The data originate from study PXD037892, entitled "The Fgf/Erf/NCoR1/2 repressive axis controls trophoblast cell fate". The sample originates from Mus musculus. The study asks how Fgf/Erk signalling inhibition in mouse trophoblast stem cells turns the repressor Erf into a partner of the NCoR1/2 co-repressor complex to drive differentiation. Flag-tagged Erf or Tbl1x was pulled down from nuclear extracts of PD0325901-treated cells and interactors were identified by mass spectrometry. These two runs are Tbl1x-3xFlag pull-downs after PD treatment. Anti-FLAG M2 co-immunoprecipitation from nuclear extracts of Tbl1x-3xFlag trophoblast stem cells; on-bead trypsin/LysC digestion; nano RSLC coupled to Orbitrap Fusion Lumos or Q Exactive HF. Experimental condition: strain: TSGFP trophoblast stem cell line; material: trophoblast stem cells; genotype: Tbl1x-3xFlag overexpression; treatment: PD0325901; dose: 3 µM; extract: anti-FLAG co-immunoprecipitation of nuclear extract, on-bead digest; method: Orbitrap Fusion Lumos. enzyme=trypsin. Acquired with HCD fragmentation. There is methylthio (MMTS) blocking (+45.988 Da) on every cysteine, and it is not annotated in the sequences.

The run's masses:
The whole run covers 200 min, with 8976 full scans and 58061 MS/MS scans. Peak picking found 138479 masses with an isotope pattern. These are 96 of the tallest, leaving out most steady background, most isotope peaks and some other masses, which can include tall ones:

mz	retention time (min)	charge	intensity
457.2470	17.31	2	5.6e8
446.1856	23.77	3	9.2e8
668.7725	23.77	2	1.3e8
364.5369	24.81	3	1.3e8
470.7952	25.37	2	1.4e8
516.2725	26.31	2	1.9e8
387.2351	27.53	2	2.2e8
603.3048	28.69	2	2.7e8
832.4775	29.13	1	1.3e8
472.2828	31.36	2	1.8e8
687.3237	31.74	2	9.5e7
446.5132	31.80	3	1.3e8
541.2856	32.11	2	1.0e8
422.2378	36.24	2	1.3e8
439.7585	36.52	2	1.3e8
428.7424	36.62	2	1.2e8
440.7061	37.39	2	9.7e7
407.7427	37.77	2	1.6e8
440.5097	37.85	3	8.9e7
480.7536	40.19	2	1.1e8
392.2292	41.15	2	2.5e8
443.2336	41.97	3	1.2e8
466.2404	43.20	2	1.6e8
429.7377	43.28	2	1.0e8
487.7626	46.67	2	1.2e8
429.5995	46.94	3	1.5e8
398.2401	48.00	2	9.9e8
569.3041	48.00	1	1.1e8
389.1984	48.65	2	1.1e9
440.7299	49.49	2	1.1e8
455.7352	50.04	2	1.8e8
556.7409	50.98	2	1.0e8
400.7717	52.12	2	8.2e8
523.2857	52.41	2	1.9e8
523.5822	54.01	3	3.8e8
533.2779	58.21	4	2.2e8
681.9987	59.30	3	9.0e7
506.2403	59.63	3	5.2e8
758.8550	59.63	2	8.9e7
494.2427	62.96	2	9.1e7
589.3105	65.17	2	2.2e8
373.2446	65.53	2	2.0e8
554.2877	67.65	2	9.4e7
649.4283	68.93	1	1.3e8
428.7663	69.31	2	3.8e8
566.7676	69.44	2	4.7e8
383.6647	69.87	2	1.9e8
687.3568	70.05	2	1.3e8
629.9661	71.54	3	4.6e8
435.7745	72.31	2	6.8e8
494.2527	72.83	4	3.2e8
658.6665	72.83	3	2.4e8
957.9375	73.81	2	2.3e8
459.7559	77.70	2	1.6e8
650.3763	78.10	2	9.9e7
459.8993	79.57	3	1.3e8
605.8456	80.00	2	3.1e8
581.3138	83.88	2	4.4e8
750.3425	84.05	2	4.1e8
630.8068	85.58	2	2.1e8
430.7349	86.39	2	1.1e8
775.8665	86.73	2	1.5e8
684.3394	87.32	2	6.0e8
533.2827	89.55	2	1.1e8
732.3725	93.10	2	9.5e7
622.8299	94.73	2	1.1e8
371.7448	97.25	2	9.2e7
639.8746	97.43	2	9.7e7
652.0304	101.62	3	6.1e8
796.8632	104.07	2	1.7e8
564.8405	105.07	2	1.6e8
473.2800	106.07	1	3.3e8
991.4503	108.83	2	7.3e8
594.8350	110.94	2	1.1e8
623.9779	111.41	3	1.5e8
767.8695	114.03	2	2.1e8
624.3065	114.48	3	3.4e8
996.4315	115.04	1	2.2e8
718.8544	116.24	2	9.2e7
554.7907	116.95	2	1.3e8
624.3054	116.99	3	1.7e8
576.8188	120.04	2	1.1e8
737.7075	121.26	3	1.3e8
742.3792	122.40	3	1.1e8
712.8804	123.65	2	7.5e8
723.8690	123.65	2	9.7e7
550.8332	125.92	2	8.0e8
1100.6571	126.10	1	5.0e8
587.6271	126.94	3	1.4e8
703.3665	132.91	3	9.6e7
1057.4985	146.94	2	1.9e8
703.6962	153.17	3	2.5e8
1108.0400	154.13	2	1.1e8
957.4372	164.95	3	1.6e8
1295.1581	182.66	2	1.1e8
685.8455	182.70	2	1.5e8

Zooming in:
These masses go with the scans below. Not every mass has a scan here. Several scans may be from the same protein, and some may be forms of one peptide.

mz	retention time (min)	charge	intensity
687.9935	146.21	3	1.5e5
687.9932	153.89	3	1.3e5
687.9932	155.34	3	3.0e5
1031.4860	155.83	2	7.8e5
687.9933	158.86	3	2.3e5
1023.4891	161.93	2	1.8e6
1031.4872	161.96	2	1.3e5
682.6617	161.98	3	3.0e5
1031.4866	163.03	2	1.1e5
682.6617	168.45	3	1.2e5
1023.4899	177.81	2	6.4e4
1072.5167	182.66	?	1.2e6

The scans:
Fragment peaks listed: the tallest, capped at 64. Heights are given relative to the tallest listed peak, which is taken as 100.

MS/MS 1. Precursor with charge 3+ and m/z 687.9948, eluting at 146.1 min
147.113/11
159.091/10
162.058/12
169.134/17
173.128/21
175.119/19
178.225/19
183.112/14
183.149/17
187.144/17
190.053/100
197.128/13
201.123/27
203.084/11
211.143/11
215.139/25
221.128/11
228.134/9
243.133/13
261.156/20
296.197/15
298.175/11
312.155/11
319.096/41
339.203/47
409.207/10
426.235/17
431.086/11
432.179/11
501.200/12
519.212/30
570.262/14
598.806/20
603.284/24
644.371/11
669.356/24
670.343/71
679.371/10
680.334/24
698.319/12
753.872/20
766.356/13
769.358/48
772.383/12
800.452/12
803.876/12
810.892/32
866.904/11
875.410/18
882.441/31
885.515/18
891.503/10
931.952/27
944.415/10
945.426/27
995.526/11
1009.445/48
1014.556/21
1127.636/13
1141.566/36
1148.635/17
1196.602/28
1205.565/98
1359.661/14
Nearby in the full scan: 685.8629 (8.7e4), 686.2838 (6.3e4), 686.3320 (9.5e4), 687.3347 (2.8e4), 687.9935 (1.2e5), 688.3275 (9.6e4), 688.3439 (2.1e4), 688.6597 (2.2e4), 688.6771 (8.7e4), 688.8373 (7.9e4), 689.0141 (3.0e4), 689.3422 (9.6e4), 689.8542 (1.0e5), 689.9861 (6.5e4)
Peak assignments: y1 147.113, y2 261.156, y6 766.356, y8 1009.445, y10 1205.565, y10 2+ 603.284, y13 2+ 772.383, b1 190.053, b2 319.096, b3 432.179, b4 519.212, y10-CH4SO 1141.566, b4-H2O 501.200, a1 162.058, internal-LSP 298.175, internal-PLQ 339.203, internal-SPLQ 426.235
Peptide matches:
#1 (+42.01)-M(+15.99)ELSPLQPVNENMLM(+15.99)NK: 60%
#2 (+42.01)-M(+15.99)ELSPLQPVNENM(+15.99)LMNK: 40%

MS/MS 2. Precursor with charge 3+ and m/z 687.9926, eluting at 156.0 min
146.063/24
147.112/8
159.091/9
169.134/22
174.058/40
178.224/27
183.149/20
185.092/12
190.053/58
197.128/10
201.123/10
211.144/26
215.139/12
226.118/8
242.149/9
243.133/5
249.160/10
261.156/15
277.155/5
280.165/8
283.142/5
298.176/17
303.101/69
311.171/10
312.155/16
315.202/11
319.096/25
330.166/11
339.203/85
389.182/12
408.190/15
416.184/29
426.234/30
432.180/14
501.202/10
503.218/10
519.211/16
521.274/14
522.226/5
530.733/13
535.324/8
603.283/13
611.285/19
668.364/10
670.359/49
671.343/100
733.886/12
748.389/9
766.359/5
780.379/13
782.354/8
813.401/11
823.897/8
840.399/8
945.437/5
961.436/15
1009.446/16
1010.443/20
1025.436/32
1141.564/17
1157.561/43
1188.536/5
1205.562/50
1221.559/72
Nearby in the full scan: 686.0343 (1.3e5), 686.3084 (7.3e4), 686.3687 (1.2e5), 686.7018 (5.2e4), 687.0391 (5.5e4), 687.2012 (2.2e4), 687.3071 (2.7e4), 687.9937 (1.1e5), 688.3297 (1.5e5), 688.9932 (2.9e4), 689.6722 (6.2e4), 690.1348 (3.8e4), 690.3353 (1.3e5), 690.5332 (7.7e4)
Peak assignments: y1 147.112, y2 261.156, y3 408.190, y4 521.274, y6 782.354, y8 1025.436, y10 1221.559, y10 2+ 611.285, y13 2+ 780.379, y14 2+ 823.897, b1 174.058, b2 303.101, b3 416.184, b4 503.218, y8-CH4SO 961.436, y10-CH4SO 1157.561, a1 146.063, internal-LSP-H2O 280.165, internal-LSP 298.176, internal-PVN 311.171, internal-ELS-H2O 312.155, internal-ELS 330.166, internal-PLQ 339.203, internal-SPLQ 426.234, internal-PLQPV 535.324
Peptide matches:
#1 (+42.01)-MELSPLQPVNENM(+15.99)LM(+15.99)NK: 85%
#2 (+42.01)-M(+15.99)ELSPLQPVNENMLM(+15.99)NK: 10%

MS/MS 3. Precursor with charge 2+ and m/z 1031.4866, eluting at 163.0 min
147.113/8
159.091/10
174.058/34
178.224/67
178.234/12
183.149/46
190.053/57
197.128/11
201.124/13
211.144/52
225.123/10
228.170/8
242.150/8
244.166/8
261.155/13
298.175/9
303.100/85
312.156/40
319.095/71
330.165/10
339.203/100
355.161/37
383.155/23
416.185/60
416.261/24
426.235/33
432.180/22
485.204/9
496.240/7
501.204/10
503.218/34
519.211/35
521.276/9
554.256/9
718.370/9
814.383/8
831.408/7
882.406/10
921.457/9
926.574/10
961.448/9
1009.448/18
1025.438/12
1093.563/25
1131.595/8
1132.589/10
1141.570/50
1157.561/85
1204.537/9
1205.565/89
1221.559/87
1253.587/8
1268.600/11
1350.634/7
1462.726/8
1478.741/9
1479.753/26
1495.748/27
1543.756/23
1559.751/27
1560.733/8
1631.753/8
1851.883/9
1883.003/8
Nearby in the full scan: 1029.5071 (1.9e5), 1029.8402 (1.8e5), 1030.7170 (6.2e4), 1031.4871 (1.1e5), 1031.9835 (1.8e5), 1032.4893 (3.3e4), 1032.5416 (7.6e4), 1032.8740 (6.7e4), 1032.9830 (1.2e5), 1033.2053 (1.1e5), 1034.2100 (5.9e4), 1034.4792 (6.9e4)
Same neutral mass as scan 2, at another charge, but 7 min later. The peaks in common include scan 2's b2, b3, b4, y1, y2, y4, y8 and y10.
Peak assignments: y1 147.113, y2 261.155, y4 521.276, y8 1025.438, y10 1221.559, y13 1559.751, b1 174.058, b2 303.100, b3 416.185, b4 503.218, y10-CH4SO 1157.561, y10-NH3 1204.537, y13-CH4SO 1495.748, b4-H2O 485.204, internal-LSP 298.175, internal-ELS-H2O 312.156, internal-ELS 330.165, internal-PLQ 339.203, internal-SPLQ 426.235, internal-PVNEN 554.256
Peptide matches:
#1 (+42.01)-MELSPLQPVNENM(+15.99)LM(+15.99)NK: 95%

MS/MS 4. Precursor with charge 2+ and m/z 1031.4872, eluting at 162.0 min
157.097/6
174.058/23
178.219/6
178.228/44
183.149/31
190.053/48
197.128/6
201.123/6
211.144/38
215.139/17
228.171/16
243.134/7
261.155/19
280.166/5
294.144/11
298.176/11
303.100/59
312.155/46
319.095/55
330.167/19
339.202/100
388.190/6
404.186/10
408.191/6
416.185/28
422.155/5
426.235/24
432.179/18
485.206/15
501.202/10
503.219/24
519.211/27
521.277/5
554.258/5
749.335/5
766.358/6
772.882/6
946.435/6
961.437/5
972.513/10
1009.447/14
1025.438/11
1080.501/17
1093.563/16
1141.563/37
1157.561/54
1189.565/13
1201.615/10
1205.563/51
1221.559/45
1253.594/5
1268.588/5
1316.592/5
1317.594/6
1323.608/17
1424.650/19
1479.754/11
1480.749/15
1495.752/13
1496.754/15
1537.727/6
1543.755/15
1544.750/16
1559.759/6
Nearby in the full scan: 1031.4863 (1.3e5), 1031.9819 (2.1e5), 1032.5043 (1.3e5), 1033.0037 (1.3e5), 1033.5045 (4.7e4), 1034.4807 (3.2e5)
Same neutral mass as scan 2, in a different charge state, but 6 min later. A modification may sit on another residue here, which would move the fragments between the two sites. Recurring here: scan 2's y2, y3 and y4.
Peak assignments: y2 261.155, y3 408.191, y4 521.277, y6 766.358, y8 1009.447, y10 1205.563, y13 1543.755, b1 190.053, b2 319.095, b3 432.179, b4 519.211, y6-NH3 749.335, y10-CH4SO 1141.563, y11-NH3 1316.592, y13-CH4SO 1479.754, b4-H2O 501.202, a3 404.186, internal-LSP-H2O 280.166, internal-LSP 298.176, internal-ELS-H2O 312.155, internal-ELS 330.167, internal-PLQ 339.202, internal-SPLQ 426.235, internal-PVNEN 554.258, y11-NH3 isotope 1317.594, y13-CH4SO isotope 1480.749, y13 isotope 1544.750
Peptide matches:
#1 (+42.01)-M(+15.99)ELSPLQPVNENMLM(+15.99)NK: 99%

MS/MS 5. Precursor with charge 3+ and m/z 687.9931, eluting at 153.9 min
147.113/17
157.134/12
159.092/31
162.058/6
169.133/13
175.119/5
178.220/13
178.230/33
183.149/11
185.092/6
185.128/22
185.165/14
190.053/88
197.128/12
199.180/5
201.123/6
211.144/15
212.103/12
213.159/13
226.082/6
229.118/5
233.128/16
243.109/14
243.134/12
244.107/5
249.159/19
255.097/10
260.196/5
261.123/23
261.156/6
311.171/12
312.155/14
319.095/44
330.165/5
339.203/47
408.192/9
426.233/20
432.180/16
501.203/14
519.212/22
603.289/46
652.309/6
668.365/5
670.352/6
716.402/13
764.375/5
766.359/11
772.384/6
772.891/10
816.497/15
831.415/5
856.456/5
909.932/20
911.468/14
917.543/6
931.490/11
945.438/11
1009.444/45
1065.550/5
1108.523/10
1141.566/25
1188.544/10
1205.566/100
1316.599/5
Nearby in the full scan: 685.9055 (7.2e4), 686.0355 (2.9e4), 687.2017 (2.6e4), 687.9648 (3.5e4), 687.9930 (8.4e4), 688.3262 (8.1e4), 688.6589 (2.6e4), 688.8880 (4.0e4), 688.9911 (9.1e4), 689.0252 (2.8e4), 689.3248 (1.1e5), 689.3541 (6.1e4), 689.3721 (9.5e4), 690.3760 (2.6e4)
Same precursor as scan 2, but 2 min earlier. A modification may sit on another residue here, which would move the fragments between the two sites. The peaks in common include that scan's y1, y2 and y3.
Peak assignments: y1 147.113, y2 261.156, y3 408.192, y5 652.309, y6 766.359, y8 1009.444, y9 1108.523, y10 1205.566, y10 2+ 603.289, y13 2+ 772.384, b1 190.053, b2 319.095, b3 432.180, b4 519.212, y10-CH4SO 1141.566, y10-NH3 1188.544, y11-NH3 1316.599, b2-CH4SO 255.097, b4-H2O 501.203, a1 162.058, internal-PV-CO 169.133, internal-PL-CO 183.149, internal-SP 185.092, internal-PV 197.128, internal-LS 201.123, internal-PL 211.144, internal-EL 243.134, internal-PVN 311.171, internal-ELS-H2O 312.155, internal-ELS 330.165, internal-PLQ 339.203, internal-SPLQ 426.233, y13 2+ isotope 772.891
Peptide matches:
#1 (+42.01)-M(+15.99)ELSPLQPVNENMLM(+15.99)NK: 98%

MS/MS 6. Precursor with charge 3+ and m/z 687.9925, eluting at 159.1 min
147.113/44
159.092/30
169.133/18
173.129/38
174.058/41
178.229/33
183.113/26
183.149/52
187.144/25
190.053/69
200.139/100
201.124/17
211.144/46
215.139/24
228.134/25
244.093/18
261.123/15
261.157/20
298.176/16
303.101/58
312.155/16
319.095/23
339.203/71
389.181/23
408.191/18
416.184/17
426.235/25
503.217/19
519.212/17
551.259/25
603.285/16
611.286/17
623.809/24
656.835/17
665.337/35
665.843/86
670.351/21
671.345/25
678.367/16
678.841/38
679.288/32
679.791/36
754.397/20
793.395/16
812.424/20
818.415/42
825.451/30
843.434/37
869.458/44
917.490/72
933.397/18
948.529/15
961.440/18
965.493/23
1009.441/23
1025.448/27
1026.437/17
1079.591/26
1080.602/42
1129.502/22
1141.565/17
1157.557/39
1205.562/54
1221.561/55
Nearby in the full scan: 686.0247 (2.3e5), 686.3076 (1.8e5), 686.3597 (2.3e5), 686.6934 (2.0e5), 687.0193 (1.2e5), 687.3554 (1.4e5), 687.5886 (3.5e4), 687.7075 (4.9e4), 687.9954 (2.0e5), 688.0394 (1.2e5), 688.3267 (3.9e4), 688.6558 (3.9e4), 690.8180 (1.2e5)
Same precursor as scan 2, but 3 min later. Shared peaks include scan 2's b3, b4, y1, y2, y3, y8, y10 and y10 2+.
Peak assignments: y1 147.113, y2 261.157, y3 408.191, y8 1025.448, y10 1221.561, y10 2+ 611.286, b1 174.058, b2 303.101, b3 416.184, b4 503.217, y8-CH4SO 961.440, y10-CH4SO 1157.557
Peptide matches:
#1 (+42.01)-MELSPLQPVNENM(+15.99)LM(+15.99)NK: 98%

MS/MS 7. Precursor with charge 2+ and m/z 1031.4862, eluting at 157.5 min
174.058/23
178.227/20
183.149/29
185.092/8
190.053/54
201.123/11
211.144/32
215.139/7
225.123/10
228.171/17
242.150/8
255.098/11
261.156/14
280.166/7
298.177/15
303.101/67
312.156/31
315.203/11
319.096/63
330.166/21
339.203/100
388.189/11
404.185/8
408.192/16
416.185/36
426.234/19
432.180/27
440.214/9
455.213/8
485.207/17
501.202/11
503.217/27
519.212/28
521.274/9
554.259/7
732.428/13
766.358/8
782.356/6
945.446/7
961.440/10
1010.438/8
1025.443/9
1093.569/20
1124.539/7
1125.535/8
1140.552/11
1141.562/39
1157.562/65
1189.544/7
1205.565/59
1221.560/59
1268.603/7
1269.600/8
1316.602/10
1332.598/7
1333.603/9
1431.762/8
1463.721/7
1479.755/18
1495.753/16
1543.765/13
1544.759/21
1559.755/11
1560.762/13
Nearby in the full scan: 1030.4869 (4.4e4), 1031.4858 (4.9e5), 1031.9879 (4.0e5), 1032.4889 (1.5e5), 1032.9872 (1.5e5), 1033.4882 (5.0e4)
Same precursor as scan 3, but 6 min earlier. Recurring here: scan 3's b2, b3, b4, y2, y4, y8, y10 and y13.
Peak assignments: y2 261.156, y3 408.192, y4 521.274, y6 782.356, y8 1025.443, y10 1221.560, y13 1559.755, b1 174.058, b2 303.101, b3 416.185, b4 503.217, y8-CH4SO 961.440, y10-CH4SO 1157.562, y11-NH3 1332.598, y13-CH4SO 1495.753, b4-H2O 485.207, a3 388.189, internal-LSP-H2O 280.166, internal-LSP 298.177, internal-ELS-H2O 312.156, internal-ELS 330.166, internal-PLQ 339.203, internal-SPLQ 426.234, internal-PVNE 440.214, internal-PVNEN 554.259, y11-NH3 isotope 1333.603, y13 isotope 1560.762
Peptide matches:
#1 (+42.01)-MELSPLQPVNENM(+15.99)LM(+15.99)NK: 85%
#2 (+42.01)-M(+15.99)ELSPLQPVNENMLM(+15.99)NK: 10%

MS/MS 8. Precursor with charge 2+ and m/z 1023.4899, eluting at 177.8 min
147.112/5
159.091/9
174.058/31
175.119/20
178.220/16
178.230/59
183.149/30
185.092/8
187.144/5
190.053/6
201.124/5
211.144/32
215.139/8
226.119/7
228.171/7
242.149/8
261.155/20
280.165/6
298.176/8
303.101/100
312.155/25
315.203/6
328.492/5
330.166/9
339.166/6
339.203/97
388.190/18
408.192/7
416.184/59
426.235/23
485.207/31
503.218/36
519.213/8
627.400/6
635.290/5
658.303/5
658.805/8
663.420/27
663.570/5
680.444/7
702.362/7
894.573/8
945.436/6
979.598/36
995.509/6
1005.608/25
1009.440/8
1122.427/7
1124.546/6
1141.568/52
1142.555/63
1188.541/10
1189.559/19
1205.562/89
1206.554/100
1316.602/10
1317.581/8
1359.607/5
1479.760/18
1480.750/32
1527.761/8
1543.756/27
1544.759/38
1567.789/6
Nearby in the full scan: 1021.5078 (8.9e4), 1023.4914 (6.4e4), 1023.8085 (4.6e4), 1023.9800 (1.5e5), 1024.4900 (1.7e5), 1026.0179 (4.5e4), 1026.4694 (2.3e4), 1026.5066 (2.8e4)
Relative to scan 6, this peptide measures about 15.99 Da lighter. Recurring here: that scan's b1, b2, b3, b4, y1, y2 and y3. Shifted by that mass: that scan's y8 to 1009.440, y10 to 1205.562.
Peak assignments: y1 147.112, y2 261.155, y3 408.192, y8 1009.440, y10 1205.562, y13 1543.756, b1 174.058, b2 303.101, b3 416.184, b4 503.218, y5-NH3 635.290, y6-CH4SO 702.362, y10-CH4SO 1141.568, y10-NH3 1188.541, y11-NH3 1316.602, y11-H2O 2+ 658.303, y11-NH3 2+ 658.805, y13-CH4SO 1479.760, b4-H2O 485.207, a3 388.190, internal-LSP-H2O 280.165, internal-LSP 298.176, internal-ELS-H2O 312.155, internal-ELS 330.166, internal-PLQ 339.203, internal-SPLQ 426.235, y13 isotope 1544.759
Peptide matches:
#1 (+42.01)-MELSPLQPVNENMLM(+15.99)NK: 95%
#2 (+42.01)-MELSPLQPVNENM(+15.99)LMNK: 5%

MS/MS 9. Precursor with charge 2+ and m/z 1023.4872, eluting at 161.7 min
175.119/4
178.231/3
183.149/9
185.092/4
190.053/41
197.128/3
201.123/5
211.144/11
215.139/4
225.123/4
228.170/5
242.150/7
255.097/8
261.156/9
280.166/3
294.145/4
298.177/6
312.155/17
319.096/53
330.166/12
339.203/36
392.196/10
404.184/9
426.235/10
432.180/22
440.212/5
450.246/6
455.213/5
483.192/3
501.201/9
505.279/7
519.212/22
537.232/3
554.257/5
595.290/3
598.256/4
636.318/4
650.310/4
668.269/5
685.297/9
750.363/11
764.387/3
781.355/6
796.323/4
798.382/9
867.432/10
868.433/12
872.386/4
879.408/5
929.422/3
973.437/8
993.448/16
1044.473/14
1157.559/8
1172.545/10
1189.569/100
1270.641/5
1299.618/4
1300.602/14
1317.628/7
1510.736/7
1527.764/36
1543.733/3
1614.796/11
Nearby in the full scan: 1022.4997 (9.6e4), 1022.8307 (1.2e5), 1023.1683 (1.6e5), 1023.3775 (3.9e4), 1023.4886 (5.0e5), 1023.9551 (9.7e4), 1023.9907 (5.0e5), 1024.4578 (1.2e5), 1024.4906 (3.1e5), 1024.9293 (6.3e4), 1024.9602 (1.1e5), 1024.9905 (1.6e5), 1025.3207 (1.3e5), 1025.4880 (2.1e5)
Against scan 2, the neutral mass is about 16.00 Da lighter. Shared peaks include scan 2's y2. Moved by the same mass: that scan's y3 to 392.196, y4 to 505.279.
Peak assignments: y2 261.156, y3 392.196, y4 505.279, y5 636.318, y6 750.363, y7 879.408, y8 993.448, y10 1189.569, y10 2+ 595.290, y11 1317.628, y13 1527.764, y13 2+ 764.387, y14 1614.796, b1 190.053, b2 319.096, b3 432.180, b4 519.212, y10-NH3 1172.545, y11-H2O 1299.618, y11-NH3 1300.602, y11-H2O 2+ 650.310, y13-NH3 1510.736, b2-CH4SO 255.097, b4-CH4SO 455.213, b4-H2O 501.201, b5-H2O 598.256, a3 404.184, internal-PL-CO 183.149, internal-SP 185.092, internal-PV 197.128, internal-LS 201.123, internal-PL 211.144, internal-LQ 242.150, internal-LSP-H2O 280.166, internal-LSP 298.177, internal-ELS-H2O 312.155, internal-ELS 330.166, internal-PLQ 339.203, internal-SPLQ 426.235, internal-PVNE 440.212, internal-PVNEN 554.257, internal-PVNENM 685.297
Peptide matches:
#1 (+42.01)-M(+15.99)ELSPLQPVNENMLMNK: 99%

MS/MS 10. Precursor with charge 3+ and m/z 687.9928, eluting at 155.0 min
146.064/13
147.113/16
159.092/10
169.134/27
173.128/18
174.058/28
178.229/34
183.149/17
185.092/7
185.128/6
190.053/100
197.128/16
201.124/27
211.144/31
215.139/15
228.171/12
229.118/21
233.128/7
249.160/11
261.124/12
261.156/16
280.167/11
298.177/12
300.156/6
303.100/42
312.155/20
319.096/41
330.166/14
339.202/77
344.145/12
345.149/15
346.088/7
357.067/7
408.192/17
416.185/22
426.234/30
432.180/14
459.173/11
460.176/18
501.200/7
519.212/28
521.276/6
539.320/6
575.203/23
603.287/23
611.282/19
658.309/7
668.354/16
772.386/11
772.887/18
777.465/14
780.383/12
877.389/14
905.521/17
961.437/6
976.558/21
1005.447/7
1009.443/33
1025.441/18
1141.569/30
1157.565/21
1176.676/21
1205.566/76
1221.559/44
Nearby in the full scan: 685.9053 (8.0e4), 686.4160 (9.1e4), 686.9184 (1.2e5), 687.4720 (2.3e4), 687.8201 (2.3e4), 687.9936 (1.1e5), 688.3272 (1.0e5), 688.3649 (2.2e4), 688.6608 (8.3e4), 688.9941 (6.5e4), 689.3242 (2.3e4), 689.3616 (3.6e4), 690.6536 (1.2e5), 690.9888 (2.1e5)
Same precursor as scan 2. A modification may sit on another residue here, which would move the fragments between the two sites. Shared peaks include scan 2's y1, y2, y3 and y4.
Peak assignments: y1 147.113, y2 261.156, y3 408.192, y4 521.276, y8 1009.443, y10 1205.566, y10 2+ 603.287, y13 2+ 772.386, b1 190.053, b2 319.096, b3 432.180, b4 519.212, y7-H2O 877.389, y10-CH4SO 1141.569, y11-H2O 2+ 658.309, b4-H2O 501.200, internal-LSP-H2O 280.167, internal-LSP 298.177, internal-ELS-H2O 312.155, internal-ELS 330.166, internal-PLQ 339.202, internal-SPLQ 426.234, y13 2+ isotope 772.887
Peptide matches:
#1 (+42.01)-M(+15.99)ELSPLQPVNENMLM(+15.99)NK: 99%

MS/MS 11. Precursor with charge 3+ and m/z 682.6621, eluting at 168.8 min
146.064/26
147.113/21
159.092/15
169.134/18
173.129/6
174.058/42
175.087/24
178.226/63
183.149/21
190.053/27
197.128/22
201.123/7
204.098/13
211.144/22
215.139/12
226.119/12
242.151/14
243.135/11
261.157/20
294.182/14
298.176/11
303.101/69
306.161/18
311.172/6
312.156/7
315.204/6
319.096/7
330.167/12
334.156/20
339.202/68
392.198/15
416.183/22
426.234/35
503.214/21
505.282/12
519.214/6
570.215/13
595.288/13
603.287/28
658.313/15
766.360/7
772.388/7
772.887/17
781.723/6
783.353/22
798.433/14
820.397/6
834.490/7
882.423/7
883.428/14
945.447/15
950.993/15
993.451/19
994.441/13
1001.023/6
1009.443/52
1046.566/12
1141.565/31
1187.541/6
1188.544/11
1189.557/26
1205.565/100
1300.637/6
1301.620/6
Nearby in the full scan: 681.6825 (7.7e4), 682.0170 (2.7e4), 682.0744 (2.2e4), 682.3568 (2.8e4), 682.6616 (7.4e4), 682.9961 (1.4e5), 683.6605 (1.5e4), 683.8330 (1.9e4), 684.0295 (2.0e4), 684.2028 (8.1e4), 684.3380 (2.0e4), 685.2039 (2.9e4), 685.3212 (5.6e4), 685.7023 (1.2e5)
The same neutral mass as scan 8, at another charge, but 9 min earlier. A modification may sit on another residue here, which would move the fragments between the two sites. Shared peaks include that scan's b1, b2, b3, b4, y1, y2, y8 and y10.
Peak assignments: y1 147.113, y2 261.157, y3 392.198, y4 505.282, y6 766.360, y8 1009.443, y10 1205.565, y10 2+ 603.287, y13 2+ 772.388, b1 174.058, b2 303.101, b3 416.183, b4 503.214, y8-CH4SO 945.447, y10-CH4SO 1141.565, y10-NH3 1188.544, y11-H2O 2+ 658.313, a1 146.064, internal-LSP 298.176, internal-PVN 311.172, internal-ELS-H2O 312.156, internal-ELS 330.167, internal-PLQ 339.202, internal-SPLQ 426.234
Peptide matches:
#1 (+42.01)-MELSPLQPVNENM(+15.99)LMNK: 99%

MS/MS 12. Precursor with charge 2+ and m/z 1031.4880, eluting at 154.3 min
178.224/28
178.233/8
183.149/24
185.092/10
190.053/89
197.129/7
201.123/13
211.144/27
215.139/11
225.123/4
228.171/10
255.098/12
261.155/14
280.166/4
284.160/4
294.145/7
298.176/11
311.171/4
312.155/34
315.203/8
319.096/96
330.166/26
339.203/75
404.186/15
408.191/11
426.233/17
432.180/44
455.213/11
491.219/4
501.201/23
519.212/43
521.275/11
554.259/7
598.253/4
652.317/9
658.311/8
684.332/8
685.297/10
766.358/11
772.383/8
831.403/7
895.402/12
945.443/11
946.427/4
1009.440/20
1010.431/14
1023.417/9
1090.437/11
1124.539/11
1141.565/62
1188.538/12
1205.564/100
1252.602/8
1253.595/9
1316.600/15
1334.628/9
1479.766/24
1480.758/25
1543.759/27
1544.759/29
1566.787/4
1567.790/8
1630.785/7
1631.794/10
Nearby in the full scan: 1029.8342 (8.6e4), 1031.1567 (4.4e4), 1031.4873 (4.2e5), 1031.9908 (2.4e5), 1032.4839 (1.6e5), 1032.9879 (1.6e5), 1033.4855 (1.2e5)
The same precursor as scan 4, but 8 min earlier. The peaks in common include scan 4's b4, y2, y3, y4, y6, y8, y10 and y13.
Peak assignments: y2 261.155, y3 408.191, y4 521.275, y5 652.317, y6 766.358, y7 895.402, y8 1009.440, y10 1205.564, y13 1543.759, y13 2+ 772.383, y14 1630.785, b1 190.053, b2 319.096, b3 432.180, b4 519.212, y7-CH4SO 831.403, y8-CH4SO 945.443, y10-CH4SO 1141.565, y10-NH3 1188.538, y11-NH3 1316.600, y11-H2O 2+ 658.311, y13-CH4SO 1479.766, y14-CH4SO 1566.787, b2-CH4SO 255.098, b4-CH4SO 455.213, b4-H2O 501.201, b5-H2O 598.253, a3 404.186, a4 491.219, internal-PL-CO 183.149, internal-SP 185.092, internal-PV 197.129, internal-LS 201.123, internal-PL 211.144, internal-LSP-H2O 280.166, internal-LSP 298.176, internal-PVN 311.171, internal-ELS-H2O 312.155, internal-ELS 330.166, internal-PLQ 339.203, internal-SPLQ 426.233, internal-PVNEN 554.259, internal-PVNENM 685.297, y13-CH4SO isotope 1480.758, y13 isotope 1544.759, y14-CH4SO isotope 1567.790, y14 isotope 1631.794
Peptide matches:
#1 (+42.01)-M(+15.99)ELSPLQPVNENMLM(+15.99)NK: 99%

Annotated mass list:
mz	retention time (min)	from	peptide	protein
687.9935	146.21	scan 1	(+42.01)-M(+15.99)ELSPLQPVNENMLM(+15.99)NK (site uncertain)	Top2a
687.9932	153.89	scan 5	(+42.01)-M(+15.99)ELSPLQPVNENMLM(+15.99)NK	Top2a
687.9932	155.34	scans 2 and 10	(+42.01)-M(+15.99)ELSPLQPVNENMLM(+15.99)NK	Top2a
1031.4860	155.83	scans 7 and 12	(+42.01)-M(+15.99)ELSPLQPVNENMLM(+15.99)NK	Top2a
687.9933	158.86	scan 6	(+42.01)-MELSPLQPVNENM(+15.99)LM(+15.99)NK	Top2a
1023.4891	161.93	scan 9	(+42.01)-M(+15.99)ELSPLQPVNENMLMNK	Top2a
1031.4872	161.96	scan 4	(+42.01)-M(+15.99)ELSPLQPVNENMLM(+15.99)NK	Top2a
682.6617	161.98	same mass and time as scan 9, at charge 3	(+42.01)-M(+15.99)ELSPLQPVNENMLMNK	Top2a
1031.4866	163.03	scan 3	(+42.01)-MELSPLQPVNENM(+15.99)LM(+15.99)NK	Top2a
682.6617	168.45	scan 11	(+42.01)-MELSPLQPVNENM(+15.99)LMNK	Top2a
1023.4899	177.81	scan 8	(+42.01)-MELSPLQPVNENMLM(+15.99)NK (site uncertain)	Top2a
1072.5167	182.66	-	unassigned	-